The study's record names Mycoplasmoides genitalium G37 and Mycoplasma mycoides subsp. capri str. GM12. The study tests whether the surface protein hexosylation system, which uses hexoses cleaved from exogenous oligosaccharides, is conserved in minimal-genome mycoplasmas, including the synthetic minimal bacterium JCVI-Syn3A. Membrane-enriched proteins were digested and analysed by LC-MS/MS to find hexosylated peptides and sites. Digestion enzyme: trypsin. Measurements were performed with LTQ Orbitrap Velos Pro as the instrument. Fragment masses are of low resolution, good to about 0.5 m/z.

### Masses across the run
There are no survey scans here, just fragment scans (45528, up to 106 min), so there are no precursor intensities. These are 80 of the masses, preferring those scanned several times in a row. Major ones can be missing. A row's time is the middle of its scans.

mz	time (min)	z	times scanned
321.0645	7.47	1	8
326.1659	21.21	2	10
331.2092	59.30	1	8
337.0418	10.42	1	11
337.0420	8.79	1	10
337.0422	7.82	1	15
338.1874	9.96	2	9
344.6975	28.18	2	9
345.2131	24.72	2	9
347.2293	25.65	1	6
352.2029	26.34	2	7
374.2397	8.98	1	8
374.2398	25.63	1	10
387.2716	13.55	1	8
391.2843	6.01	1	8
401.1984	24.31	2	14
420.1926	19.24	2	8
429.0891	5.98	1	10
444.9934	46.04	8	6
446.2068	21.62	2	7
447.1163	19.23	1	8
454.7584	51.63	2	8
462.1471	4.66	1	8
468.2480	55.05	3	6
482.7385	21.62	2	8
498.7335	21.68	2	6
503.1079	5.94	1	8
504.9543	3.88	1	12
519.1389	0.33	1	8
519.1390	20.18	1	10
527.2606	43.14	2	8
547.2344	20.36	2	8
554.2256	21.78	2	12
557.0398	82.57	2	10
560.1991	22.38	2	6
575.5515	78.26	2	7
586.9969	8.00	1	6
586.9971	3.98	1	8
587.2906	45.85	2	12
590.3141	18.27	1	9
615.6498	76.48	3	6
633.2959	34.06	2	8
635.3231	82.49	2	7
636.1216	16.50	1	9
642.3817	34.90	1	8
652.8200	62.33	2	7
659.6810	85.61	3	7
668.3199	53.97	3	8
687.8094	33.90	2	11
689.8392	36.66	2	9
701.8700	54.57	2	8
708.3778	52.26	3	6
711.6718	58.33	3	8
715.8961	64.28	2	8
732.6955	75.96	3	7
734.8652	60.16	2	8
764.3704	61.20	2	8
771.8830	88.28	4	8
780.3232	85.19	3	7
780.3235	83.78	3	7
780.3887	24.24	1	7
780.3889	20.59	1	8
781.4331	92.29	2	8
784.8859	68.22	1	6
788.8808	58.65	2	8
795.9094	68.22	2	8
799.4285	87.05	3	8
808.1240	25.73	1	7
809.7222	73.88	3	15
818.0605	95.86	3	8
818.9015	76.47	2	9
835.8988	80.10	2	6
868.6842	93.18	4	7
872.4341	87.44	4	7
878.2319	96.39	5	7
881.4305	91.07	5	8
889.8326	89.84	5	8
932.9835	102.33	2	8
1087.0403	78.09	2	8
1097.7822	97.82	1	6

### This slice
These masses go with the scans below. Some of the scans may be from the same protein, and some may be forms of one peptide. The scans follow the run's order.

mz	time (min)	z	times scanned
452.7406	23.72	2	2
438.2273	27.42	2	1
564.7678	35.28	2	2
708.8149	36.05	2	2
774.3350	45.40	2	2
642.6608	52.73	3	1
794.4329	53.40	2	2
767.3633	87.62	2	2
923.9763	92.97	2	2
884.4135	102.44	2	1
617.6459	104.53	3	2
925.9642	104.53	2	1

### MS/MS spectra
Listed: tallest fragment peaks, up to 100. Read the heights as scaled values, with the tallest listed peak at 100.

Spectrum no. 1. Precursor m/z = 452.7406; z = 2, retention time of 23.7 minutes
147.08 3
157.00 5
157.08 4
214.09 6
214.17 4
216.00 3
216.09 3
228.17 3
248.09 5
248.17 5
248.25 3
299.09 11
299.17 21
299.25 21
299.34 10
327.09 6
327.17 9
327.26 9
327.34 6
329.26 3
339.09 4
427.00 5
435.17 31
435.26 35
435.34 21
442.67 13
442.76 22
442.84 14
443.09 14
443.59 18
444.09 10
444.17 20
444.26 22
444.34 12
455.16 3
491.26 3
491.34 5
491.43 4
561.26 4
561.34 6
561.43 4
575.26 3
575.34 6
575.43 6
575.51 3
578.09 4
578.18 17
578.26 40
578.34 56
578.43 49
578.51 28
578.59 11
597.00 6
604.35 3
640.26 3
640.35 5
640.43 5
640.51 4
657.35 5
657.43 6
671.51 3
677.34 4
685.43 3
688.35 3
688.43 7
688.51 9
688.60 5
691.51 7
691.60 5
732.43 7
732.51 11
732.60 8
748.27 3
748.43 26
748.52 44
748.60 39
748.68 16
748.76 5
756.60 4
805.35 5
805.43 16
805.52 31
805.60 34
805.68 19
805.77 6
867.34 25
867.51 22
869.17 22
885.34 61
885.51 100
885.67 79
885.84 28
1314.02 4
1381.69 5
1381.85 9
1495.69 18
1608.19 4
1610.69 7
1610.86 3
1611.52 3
Explained peaks: 147.08 y(1); 157.08 b(2); 214.09 b(3); 248.17 y(2); 299.25 a(4); 327.17 b(4); 444.17 precursor-H2O^2; 491.34 y(4); 561.34 y(5)-NH3; 578.34 y(5); 640.43 b(7)-NH3; 657.43 b(7); 691.51 y(6); 748.52 y(7); 805.60 y(8)
Putative IDs:
#1 VGGISNETK (highly likely)
Source protein: RNA polymerase sigma factor (TS59_0515, A0AAE2EHJ8, Mycoplasma mycoides)

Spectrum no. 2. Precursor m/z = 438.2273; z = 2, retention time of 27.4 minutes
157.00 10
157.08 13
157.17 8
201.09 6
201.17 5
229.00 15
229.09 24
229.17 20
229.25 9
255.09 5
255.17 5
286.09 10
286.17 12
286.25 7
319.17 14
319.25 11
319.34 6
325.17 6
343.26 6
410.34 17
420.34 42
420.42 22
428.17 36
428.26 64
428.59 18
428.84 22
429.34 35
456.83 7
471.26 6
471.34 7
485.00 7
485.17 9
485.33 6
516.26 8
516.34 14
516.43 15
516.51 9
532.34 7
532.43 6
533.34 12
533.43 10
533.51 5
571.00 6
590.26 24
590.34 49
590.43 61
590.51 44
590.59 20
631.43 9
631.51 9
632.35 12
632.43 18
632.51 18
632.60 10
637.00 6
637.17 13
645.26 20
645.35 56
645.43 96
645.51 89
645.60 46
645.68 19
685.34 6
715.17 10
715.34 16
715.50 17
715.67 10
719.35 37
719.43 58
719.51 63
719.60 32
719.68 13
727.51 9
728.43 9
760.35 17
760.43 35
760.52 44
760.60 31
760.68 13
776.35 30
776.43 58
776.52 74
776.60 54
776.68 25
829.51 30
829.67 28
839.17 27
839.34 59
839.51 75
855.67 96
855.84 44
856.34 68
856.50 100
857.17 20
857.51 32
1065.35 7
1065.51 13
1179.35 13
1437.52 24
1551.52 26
Explained peaks: 157.08 b(2); 286.17 b(3); 319.17 y(3); 325.17 b(4)-H2O; 343.26 b(4); 420.34 y(4); 516.43 y(5)-NH3; 533.34 y(5); 590.43 y(6); 719.51 y(7); 776.52 y(8)
Putative IDs:
#1 VGEGITGDK (highly likely)
Source protein: RNA polymerase sigma factor (TS59_0515, A0AAE2EHJ8, Mycoplasma mycoides)

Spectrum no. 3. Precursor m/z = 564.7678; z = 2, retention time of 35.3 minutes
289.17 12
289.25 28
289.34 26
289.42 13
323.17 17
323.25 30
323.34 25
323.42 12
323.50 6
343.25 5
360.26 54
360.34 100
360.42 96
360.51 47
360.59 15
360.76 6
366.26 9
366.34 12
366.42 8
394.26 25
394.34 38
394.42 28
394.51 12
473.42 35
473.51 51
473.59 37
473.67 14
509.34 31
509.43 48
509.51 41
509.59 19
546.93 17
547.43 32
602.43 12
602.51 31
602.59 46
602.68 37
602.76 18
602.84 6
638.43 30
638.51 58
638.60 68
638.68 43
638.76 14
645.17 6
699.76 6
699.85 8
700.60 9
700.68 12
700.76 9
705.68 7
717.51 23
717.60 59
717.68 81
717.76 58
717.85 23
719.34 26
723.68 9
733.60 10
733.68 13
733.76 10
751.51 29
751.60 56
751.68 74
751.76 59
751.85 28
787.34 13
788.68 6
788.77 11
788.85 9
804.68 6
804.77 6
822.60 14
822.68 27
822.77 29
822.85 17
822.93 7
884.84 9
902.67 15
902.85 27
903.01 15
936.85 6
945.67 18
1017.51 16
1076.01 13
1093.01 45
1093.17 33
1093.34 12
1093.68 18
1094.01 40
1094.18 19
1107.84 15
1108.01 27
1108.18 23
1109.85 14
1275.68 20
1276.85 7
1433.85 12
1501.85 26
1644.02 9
Explained peaks: 289.25 y(2); 323.25 b(3)-H2O; 343.25 y(3)-NH3; 360.34 y(3); 394.34 b(4)-H2O; 473.51 y(4); 509.43 b(5)-H2O; 602.59 y(5); 638.51 b(6)-H2O; 699.76 y(6)-H2O; 700.60 y(6)-NH3; 717.68 y(6); 751.60 b(7)-H2O; 788.77 y(7); 822.68 b(8)-H2O; 902.85 y(8); 936.85 b(9)-H2O
Putative IDs:
#1 EPNADEIANR (highly likely)
Source protein: RNA polymerase sigma factor (TS59_0515, A0AAE2EHJ8, Mycoplasma mycoides)

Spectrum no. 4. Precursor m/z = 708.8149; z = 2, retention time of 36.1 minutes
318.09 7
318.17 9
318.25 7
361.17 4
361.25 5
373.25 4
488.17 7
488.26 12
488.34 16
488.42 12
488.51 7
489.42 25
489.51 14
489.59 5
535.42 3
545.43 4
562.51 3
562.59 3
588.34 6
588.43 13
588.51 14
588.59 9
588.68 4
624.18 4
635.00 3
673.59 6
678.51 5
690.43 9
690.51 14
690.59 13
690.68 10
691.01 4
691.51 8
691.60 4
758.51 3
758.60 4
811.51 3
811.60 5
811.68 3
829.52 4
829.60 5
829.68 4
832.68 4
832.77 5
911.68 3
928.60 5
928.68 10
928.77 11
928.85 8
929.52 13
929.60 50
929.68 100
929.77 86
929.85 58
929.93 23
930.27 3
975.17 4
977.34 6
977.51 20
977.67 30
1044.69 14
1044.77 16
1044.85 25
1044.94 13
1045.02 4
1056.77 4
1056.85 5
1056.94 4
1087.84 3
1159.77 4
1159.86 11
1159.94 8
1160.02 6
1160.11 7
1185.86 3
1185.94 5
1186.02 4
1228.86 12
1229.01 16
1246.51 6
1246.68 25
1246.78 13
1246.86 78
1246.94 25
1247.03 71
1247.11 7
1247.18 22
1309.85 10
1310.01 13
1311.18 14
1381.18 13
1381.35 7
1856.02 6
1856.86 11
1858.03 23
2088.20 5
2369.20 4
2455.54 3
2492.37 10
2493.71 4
Explained peaks: 361.25 y(3); 373.25 b(4); 488.34 b(5); 489.42 y(4); 588.51 y(5); 624.18 y(11)^2; 673.59 y(12)^2; 811.60 b(8)-H2O; 829.60 b(8); 832.77 y(7); 911.68 y(8)-H2O; 928.77 b(9); 929.68 y(8); 1044.85 y(9); 1056.85 b(10); 1159.86 y(10); 1185.94 b(11); 1228.86 y(11)-H2O; 1246.86 y(11)
Putative IDs:
#1 AVSDDPEDVQEGR (highly likely)
Source protein: RNA polymerase sigma factor (TS59_0515, A0AAE2EHJ8, Mycoplasma mycoides)

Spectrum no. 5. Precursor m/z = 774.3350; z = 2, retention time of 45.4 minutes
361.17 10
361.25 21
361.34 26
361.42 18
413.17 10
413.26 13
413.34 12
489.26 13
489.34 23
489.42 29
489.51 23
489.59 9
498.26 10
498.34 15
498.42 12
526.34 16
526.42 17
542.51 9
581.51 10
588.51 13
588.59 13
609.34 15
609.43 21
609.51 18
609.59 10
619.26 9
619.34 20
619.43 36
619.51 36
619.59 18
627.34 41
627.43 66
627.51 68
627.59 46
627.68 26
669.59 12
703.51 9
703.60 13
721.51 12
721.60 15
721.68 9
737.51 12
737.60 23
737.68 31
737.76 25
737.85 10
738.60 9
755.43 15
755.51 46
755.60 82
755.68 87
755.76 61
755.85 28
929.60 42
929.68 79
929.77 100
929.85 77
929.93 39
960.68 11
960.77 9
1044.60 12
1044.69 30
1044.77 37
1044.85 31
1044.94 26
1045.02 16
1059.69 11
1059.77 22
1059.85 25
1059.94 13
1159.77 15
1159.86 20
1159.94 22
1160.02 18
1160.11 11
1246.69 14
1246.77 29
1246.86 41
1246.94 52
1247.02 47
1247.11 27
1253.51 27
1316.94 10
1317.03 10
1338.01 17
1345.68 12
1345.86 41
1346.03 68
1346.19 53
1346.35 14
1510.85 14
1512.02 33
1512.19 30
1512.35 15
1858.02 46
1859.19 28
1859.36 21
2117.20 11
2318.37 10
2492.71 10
Compared with scan 4, this peptide measures about 131.04 Da heavier. Recurring here: scan 4's y(3), y(4), y(5), y(8), y(9), y(10) and y(11). Moved by the same mass: scan 4's b(5) to 619.51 (b(6) here), b(8) to 960.68 (b(9) here), b(9) to 1059.85 (b(10) here), b(11) to 1317.03 (b(12) here).
Explained peaks: 361.34 y(3); 489.42 y(4); 588.51 y(5); 619.51 b(6); 703.60 y(6); 929.77 y(8); 960.68 b(9); 1044.77 y(9); 1059.85 b(10); 1159.94 y(10); 1246.94 y(11); 1317.03 b(12); 1346.03 y(12)
Putative IDs:
#1 MAVSDDPEDVQEGR (highly likely)
Source protein: RNA polymerase sigma factor (TS59_0515, A0AAE2EHJ8, Mycoplasma mycoides)

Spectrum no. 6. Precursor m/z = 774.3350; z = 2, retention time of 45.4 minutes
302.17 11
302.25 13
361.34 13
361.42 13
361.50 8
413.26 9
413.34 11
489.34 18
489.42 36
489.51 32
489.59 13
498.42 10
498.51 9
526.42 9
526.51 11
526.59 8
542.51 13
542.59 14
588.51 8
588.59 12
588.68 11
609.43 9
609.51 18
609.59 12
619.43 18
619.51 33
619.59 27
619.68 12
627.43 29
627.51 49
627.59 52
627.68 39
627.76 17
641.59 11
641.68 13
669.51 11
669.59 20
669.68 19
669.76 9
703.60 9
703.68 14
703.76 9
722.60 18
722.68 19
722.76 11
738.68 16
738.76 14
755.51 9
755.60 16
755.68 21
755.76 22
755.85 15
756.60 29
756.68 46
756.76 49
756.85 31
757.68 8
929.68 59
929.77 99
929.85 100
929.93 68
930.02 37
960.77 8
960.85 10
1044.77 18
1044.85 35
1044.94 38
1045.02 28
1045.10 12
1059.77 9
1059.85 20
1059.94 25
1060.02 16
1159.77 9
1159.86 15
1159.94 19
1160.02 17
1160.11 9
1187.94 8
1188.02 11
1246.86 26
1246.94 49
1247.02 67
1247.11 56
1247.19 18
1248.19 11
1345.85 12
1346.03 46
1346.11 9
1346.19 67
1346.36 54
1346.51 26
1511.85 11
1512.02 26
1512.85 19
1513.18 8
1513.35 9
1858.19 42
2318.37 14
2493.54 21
The same precursor as scan 5 and at about the same time. Recurring here: that scan's y(4), y(5), y(6), y(8), y(9), y(10), y(11) and y(12).
Explained peaks: 302.25 b(3); 361.42 y(3); 489.42 y(4); 588.59 y(5); 619.51 b(6); 703.68 y(6); 929.85 y(8); 960.85 b(9); 1044.94 y(9); 1059.85 b(10); 1159.94 y(10); 1187.94 b(11); 1246.94 y(11); 1346.03 y(12)
Putative IDs:
#1 MAVSDDPEDVQEGR (highly likely)
Source protein: RNA polymerase sigma factor (TS59_0515, A0AAE2EHJ8, Mycoplasma mycoides)

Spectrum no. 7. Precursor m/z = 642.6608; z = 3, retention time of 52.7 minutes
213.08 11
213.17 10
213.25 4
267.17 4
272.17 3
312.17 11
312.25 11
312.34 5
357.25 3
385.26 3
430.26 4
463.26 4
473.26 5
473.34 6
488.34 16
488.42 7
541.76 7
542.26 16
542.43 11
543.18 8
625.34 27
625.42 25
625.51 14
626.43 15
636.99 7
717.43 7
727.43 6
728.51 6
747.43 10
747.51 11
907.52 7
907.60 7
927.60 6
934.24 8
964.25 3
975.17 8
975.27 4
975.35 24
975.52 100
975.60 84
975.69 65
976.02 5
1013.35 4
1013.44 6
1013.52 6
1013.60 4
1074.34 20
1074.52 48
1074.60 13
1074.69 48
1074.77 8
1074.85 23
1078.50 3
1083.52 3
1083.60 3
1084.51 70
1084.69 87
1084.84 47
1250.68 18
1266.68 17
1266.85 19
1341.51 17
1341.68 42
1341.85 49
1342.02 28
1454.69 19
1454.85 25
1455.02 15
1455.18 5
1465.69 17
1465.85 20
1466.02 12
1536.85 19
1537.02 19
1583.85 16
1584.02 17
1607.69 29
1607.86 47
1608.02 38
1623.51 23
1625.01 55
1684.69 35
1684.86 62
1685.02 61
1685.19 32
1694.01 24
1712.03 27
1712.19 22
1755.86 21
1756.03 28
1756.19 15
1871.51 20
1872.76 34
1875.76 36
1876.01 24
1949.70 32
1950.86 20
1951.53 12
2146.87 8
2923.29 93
Explained peaks: no ion series assigned
Putative IDs: no reliable match

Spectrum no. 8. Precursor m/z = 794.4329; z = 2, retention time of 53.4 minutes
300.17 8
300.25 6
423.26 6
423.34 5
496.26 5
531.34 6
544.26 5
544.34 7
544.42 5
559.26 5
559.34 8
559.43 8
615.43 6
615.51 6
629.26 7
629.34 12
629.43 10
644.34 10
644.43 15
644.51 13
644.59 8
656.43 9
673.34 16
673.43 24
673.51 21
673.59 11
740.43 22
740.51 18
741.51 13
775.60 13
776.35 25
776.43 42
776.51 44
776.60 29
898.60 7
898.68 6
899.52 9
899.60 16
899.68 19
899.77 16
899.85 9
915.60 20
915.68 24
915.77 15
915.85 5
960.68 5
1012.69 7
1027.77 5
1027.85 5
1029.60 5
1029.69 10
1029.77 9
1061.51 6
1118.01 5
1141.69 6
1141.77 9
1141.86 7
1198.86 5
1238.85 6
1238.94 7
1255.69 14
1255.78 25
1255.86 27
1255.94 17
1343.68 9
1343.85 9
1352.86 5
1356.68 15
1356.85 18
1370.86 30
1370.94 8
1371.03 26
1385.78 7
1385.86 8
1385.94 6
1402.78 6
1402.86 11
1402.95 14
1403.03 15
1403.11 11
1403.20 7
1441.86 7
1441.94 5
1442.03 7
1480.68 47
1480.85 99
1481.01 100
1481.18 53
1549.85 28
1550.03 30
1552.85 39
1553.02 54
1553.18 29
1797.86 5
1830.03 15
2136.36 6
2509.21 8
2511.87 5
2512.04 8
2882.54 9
Explained peaks: 544.34 b(4)-NH3; 559.34 y(5); 629.43 b(10)^2; 656.43 y(6)-NH3; 673.43 y(6); 898.60 b(7)-NH3; 899.68 y(8); 915.68 b(7); 1012.69 b(8)-NH3; 1027.85 y(9); 1029.69 b(8); 1141.77 y(10); 1238.85 y(11)-NH3; 1255.86 y(11); 1352.86 b(11)-H2O; 1370.86 b(11); 1385.86 y(12)-NH3; 1403.03 y(12); 1441.86 b(12)
Putative IDs:
#1 (cam)-KFNNQIINNNLAK (less likely)
#2 K(cam)FNNQIINNNLAK (less likely)
Source protein: RNA polymerase sigma factor (TS59_0515, A0AAE2EHJ8, Mycoplasma mycoides), if the peptide is right

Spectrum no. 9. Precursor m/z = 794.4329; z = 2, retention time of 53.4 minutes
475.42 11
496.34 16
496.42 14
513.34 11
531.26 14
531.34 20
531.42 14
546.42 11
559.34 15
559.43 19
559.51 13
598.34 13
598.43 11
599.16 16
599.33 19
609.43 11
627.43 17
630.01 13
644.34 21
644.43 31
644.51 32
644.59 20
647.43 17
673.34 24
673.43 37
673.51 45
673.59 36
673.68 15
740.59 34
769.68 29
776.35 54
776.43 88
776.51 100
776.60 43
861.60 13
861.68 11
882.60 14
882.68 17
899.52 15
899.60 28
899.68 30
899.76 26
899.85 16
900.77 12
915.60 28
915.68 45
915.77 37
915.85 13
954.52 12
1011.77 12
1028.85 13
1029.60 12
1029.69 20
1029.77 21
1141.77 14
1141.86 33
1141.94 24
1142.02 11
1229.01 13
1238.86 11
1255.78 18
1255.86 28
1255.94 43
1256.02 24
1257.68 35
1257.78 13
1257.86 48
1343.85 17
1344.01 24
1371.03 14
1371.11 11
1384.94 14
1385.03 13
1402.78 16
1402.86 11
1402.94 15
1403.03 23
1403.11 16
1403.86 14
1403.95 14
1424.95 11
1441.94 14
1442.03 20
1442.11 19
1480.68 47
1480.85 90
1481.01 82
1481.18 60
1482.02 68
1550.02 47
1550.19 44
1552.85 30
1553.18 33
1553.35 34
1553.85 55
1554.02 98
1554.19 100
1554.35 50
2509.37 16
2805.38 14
Explained peaks: 559.43 y(5); 673.51 y(6); 769.68 y(7)-NH3; 882.68 y(8)-NH3; 899.68 y(8); 915.68 b(7); 1011.77 b(8)-H2O; 1029.77 b(8); 1141.86 y(10); 1238.86 y(11)-NH3; 1255.94 y(11); 1257.86 b(10); 1371.03 b(11); 1403.03 y(12); 1424.95 b(12)-NH3; 1442.03 b(12)
Putative IDs:
#1 (cam)-KFNNQIINNNLAK (less likely)
#2 K(cam)FNNQIINNNLAK (less likely)
Source protein: RNA polymerase sigma factor (TS59_0515, A0AAE2EHJ8, Mycoplasma mycoides), if the peptide is right

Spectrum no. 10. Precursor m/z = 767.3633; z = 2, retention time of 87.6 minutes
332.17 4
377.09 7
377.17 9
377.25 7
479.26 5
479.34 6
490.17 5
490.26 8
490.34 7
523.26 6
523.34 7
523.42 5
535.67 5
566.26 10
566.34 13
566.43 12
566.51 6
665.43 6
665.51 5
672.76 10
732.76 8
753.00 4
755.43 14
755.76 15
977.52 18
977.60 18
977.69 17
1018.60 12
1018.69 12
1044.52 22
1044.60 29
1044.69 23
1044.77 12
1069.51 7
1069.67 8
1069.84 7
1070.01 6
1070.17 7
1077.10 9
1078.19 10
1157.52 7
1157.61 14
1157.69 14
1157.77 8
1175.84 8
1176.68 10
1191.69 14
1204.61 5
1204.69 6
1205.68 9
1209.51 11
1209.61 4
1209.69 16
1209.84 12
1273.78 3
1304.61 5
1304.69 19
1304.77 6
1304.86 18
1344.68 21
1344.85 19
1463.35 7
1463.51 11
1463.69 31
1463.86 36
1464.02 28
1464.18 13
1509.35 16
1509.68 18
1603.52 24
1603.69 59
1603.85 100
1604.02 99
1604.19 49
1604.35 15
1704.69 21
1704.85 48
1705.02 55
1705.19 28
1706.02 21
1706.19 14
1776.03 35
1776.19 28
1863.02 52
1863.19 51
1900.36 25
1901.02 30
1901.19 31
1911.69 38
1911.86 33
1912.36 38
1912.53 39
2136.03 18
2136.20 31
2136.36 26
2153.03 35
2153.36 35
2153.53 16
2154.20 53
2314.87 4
Explained peaks: 332.17 y(3); 377.17 b(3); 479.34 y(4); 490.26 b(4); 566.34 y(5); 665.43 y(6); 1044.60 y(9); 1157.69 y(10); 1273.78 b(11); 1304.69 y(11)
Putative IDs:
#1 NDFLDYTVSFANK (more likely than not)
Source protein: RNA polymerase sigma factor (TS59_0515, A0AAE2EHJ8, Mycoplasma mycoides), if the peptide is right

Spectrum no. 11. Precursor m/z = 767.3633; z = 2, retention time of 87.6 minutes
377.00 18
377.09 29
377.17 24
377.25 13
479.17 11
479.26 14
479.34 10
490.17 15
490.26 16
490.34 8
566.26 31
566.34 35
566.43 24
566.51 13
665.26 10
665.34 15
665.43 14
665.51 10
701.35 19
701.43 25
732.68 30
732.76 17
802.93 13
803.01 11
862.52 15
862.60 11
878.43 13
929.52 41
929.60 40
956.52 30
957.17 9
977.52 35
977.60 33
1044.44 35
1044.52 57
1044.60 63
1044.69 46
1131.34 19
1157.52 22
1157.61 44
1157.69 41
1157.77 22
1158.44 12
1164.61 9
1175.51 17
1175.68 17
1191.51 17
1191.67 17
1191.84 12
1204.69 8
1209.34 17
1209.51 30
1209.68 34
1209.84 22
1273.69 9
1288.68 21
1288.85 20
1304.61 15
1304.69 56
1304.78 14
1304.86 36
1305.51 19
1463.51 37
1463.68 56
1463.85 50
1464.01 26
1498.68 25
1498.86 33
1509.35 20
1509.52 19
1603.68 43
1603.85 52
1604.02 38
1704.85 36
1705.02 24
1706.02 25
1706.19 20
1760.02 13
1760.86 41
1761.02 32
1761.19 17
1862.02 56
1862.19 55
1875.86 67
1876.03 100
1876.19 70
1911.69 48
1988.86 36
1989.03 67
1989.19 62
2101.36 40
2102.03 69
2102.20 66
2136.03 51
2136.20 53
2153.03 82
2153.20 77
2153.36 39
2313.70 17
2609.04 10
Explained peaks: 377.09 b(3); 479.26 y(4); 490.26 b(4); 566.34 y(5); 665.34 y(6); 701.43 y(12)-H2O^2; 929.52 y(8); 1044.60 y(9); 1157.61 y(10); 1273.69 b(11); 1304.69 y(11)
Putative IDs:
#1 NDFLDYTVSFANK (highly likely)
Source protein: RNA polymerase sigma factor (TS59_0515, A0AAE2EHJ8, Mycoplasma mycoides)

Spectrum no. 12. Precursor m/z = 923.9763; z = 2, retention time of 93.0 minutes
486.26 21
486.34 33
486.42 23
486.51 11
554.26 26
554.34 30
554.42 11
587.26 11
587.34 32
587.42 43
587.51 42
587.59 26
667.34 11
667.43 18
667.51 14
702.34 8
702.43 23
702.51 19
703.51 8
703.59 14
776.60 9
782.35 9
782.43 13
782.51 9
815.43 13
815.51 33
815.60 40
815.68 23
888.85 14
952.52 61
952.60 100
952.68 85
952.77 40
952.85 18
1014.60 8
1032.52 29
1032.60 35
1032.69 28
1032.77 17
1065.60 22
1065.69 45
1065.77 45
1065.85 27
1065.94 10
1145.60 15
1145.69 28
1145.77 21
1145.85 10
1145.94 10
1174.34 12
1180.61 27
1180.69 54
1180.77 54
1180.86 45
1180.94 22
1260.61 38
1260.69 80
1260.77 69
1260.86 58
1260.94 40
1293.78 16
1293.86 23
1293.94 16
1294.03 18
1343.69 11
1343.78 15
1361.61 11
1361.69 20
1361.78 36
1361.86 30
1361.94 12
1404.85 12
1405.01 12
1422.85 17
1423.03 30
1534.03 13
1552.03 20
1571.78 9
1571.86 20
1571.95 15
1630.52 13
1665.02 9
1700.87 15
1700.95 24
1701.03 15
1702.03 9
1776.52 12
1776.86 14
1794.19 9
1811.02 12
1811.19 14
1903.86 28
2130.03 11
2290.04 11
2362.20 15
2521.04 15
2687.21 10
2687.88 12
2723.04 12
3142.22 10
Explained peaks: 486.34 y(4); 554.34 b(5); 587.42 y(5); 667.43 b(6); 702.43 y(6); 776.60 y(13)^2; 782.43 b(7); 815.60 y(7); 952.60 y(8); 1014.60 b(9)-H2O; 1032.60 b(9); 1065.69 y(9); 1145.69 b(10); 1180.77 y(10); 1260.69 b(11); 1293.86 y(11); 1343.78 b(12)-H2O; 1361.78 b(12); 1404.85 y(12)-H2O; 1423.03 y(12); 1552.03 y(13); 1571.86 b(14); 1665.02 y(14); 1700.95 b(15)
Putative IDs:
#1 (pyro)-QAIEELDIHLDTPIEK (almost certain)
Source protein: RNA polymerase sigma factor (TS59_0515, A0AAE2EHJ8, Mycoplasma mycoides)

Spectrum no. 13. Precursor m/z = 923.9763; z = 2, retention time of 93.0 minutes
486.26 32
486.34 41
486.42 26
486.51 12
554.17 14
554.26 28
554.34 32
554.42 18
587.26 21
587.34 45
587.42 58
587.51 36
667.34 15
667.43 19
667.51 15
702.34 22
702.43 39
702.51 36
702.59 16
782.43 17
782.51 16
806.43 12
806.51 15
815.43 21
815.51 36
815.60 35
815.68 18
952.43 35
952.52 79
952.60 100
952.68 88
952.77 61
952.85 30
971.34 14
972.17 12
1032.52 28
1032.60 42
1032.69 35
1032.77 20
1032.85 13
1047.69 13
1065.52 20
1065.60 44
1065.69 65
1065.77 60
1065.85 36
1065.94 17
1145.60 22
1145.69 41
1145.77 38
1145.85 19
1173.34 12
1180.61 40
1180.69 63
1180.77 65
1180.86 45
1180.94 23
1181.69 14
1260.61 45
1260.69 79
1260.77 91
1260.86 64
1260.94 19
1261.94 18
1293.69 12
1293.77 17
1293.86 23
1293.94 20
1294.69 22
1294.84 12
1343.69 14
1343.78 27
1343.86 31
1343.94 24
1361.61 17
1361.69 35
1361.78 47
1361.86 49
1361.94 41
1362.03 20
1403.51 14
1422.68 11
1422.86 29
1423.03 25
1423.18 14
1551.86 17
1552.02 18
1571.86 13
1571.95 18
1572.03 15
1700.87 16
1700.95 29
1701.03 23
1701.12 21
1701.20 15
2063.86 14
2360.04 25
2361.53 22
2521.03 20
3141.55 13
Same precursor as scan 12 and at about the same time. Shared peaks include that scan's y(6), y(7), y(8), y(9), y(10), y(11), y(12) and y(13).
Explained peaks: 486.34 y(4); 554.34 b(5); 587.42 y(5); 667.43 b(6); 702.43 y(6); 782.43 b(7); 815.51 y(7); 952.60 y(8); 1032.60 b(9); 1047.69 y(9)-H2O; 1065.69 y(9); 1145.69 b(10); 1180.77 y(10); 1260.77 b(11); 1293.86 y(11); 1343.78 b(12)-H2O; 1361.86 b(12); 1422.86 y(12); 1552.02 y(13); 1571.95 b(14); 1700.95 b(15)
Putative IDs:
#1 (pyro)-QAIEELDIHLDTPIEK (highly likely)
Source protein: RNA polymerase sigma factor (TS59_0515, A0AAE2EHJ8, Mycoplasma mycoides)

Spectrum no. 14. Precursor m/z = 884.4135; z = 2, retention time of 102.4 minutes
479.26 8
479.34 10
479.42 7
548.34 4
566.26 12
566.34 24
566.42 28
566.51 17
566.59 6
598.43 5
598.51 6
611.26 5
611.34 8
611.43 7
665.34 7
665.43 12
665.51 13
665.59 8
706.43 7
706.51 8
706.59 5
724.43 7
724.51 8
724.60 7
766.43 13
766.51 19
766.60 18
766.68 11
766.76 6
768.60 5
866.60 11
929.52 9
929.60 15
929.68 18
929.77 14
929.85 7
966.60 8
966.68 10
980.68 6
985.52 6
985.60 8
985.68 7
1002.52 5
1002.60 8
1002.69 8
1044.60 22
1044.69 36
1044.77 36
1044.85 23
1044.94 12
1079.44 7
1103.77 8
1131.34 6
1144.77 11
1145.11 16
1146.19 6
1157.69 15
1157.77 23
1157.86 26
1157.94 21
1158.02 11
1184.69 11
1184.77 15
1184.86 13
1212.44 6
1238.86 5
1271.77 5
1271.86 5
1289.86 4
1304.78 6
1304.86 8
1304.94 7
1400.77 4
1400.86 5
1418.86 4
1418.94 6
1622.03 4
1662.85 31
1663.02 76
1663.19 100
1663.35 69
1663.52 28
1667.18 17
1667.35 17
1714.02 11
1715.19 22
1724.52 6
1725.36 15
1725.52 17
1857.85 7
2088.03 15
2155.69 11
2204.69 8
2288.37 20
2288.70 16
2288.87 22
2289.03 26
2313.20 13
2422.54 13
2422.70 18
Compared with scan 11, the neutral mass is about 234.10 Da heavier. The peaks in common include that scan's y(4), y(5), y(6), y(8), y(9), y(10) and y(11). Moved by the same mass: that scan's b(3) to 611.34 (b(5) here), b(4) to 724.51 (b(6) here).
Explained peaks: 479.34 y(4); 548.34 y(5)-H2O; 566.42 y(5); 611.34 b(5); 665.51 y(6); 706.51 b(6)-H2O; 724.51 b(6); 766.51 y(7); 929.68 y(8); 985.60 b(8)-NH3; 1002.60 b(8); 1044.69 y(9); 1103.77 b(9); 1157.86 y(10); 1184.77 b(10)-H2O; 1271.86 b(11)-H2O; 1289.86 b(11); 1304.86 y(11); 1418.94 b(12)-H2O; 1622.03 b(14)
Putative IDs:
#1 SFNDFLDYTVSFANK (highly likely)
Source protein: RNA polymerase sigma factor (TS59_0515, A0AAE2EHJ8, Mycoplasma mycoides)

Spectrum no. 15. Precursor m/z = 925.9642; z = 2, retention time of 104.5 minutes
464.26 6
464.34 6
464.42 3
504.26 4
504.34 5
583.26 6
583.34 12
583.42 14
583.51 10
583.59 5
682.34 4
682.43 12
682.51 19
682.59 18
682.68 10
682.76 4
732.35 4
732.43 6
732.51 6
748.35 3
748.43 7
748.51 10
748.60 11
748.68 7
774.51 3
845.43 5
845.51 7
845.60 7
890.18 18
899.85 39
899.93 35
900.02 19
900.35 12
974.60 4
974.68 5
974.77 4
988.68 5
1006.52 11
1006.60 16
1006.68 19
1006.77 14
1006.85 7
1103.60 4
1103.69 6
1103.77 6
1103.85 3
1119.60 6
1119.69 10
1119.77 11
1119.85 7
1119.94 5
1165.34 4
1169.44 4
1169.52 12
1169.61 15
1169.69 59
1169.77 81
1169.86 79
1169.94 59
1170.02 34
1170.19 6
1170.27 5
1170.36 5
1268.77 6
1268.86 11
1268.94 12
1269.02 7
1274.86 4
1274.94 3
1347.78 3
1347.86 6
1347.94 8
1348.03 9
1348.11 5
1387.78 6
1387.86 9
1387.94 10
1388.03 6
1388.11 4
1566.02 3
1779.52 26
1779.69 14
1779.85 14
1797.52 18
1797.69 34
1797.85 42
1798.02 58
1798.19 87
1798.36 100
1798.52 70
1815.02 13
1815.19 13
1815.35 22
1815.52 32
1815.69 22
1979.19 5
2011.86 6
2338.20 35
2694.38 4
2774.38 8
Explained peaks: 464.26 y(4); 504.34 b(5); 732.43 b(7); 748.60 y(7); 774.51 y(14)-H2O^2; 845.51 b(8); 974.68 b(9); 1006.68 y(9); 1103.69 b(10); 1119.77 y(10); 1347.94 y(12); 1387.94 b(13)
Putative IDs:
#1 GLDFADLIEEGNIGLM(ox)K (highly likely)
Source protein: RNA polymerase sigma factor (TS59_0515, A0AAE2EHJ8, Mycoplasma mycoides)

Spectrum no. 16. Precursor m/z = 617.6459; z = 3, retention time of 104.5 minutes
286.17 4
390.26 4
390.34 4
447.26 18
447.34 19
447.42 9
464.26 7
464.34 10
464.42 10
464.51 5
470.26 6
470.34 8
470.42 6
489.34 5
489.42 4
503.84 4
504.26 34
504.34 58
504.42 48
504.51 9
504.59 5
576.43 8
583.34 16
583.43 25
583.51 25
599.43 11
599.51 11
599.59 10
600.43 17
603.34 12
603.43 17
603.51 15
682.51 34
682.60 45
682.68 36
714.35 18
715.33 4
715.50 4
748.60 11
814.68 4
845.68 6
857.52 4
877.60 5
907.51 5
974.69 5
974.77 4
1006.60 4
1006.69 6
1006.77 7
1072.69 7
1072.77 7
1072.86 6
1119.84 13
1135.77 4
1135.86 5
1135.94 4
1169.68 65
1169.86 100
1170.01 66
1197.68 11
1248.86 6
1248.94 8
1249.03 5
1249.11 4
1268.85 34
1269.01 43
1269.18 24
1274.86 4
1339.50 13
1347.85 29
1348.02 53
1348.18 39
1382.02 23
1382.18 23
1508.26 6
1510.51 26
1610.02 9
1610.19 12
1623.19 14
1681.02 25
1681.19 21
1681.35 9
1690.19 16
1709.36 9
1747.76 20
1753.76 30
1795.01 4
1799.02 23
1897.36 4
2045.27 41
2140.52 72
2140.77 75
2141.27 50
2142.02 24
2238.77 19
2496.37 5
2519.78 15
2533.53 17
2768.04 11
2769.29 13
The same neutral mass as scan 15, at another charge and at about the same time. The peaks in common include that scan's b(5), b(8), b(9), y(4), y(7), y(9), y(10) and y(12).
Explained peaks: 286.17 b(3); 390.26 y(3)-NH3; 447.34 y(4)-NH3; 464.34 y(4); 503.84 y(9)^2; 504.42 b(5); 748.60 y(7); 845.68 b(8); 877.60 y(8); 974.69 b(9); 1006.77 y(9); 1119.84 y(10); 1274.86 b(12); 1348.02 y(12); 1681.02 y(15)
Putative IDs:
#1 GLDFADLIEEGNIGLM(ox)K (highly likely)
Source protein: RNA polymerase sigma factor (TS59_0515, A0AAE2EHJ8, Mycoplasma mycoides)

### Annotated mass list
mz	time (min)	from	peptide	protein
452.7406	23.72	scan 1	VGGISNETK	RNA polymerase sigma factor (A0AAE2EHJ8)
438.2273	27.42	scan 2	VGEGITGDK	RNA polymerase sigma factor (A0AAE2EHJ8)
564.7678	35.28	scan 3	EPNADEIANR	RNA polymerase sigma factor (A0AAE2EHJ8)
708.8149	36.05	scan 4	AVSDDPEDVQEGR	RNA polymerase sigma factor (A0AAE2EHJ8)
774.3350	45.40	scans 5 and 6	MAVSDDPEDVQEGR	RNA polymerase sigma factor (A0AAE2EHJ8)
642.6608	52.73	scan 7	unknown	-
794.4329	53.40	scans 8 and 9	(cam)-KFNNQIINNNLAK (only a guess)	RNA polymerase sigma factor (A0AAE2EHJ8), if the peptide is right
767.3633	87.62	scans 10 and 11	NDFLDYTVSFANK	RNA polymerase sigma factor (A0AAE2EHJ8)
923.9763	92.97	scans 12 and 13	(pyro)-QAIEELDIHLDTPIEK	RNA polymerase sigma factor (A0AAE2EHJ8)
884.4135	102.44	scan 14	SFNDFLDYTVSFANK	RNA polymerase sigma factor (A0AAE2EHJ8)
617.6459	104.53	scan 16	GLDFADLIEEGNIGLM(ox)K	RNA polymerase sigma factor (A0AAE2EHJ8)
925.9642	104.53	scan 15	GLDFADLIEEGNIGLM(ox)K	RNA polymerase sigma factor (A0AAE2EHJ8)

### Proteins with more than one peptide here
- Scans 1, 2, 3, 4, 5, 6, 11, 12, 13, 14, 15 and 16: 9 peptides of RNA polymerase sigma factor (TS59_0515, A0AAE2EHJ8, Mycoplasma mycoides). These scans cover residues 15-29, 158-166, 195-208, 230-246, 309-327 and 424-439 of its 506 residues. Scans 8, 9 and 10 may belong here too.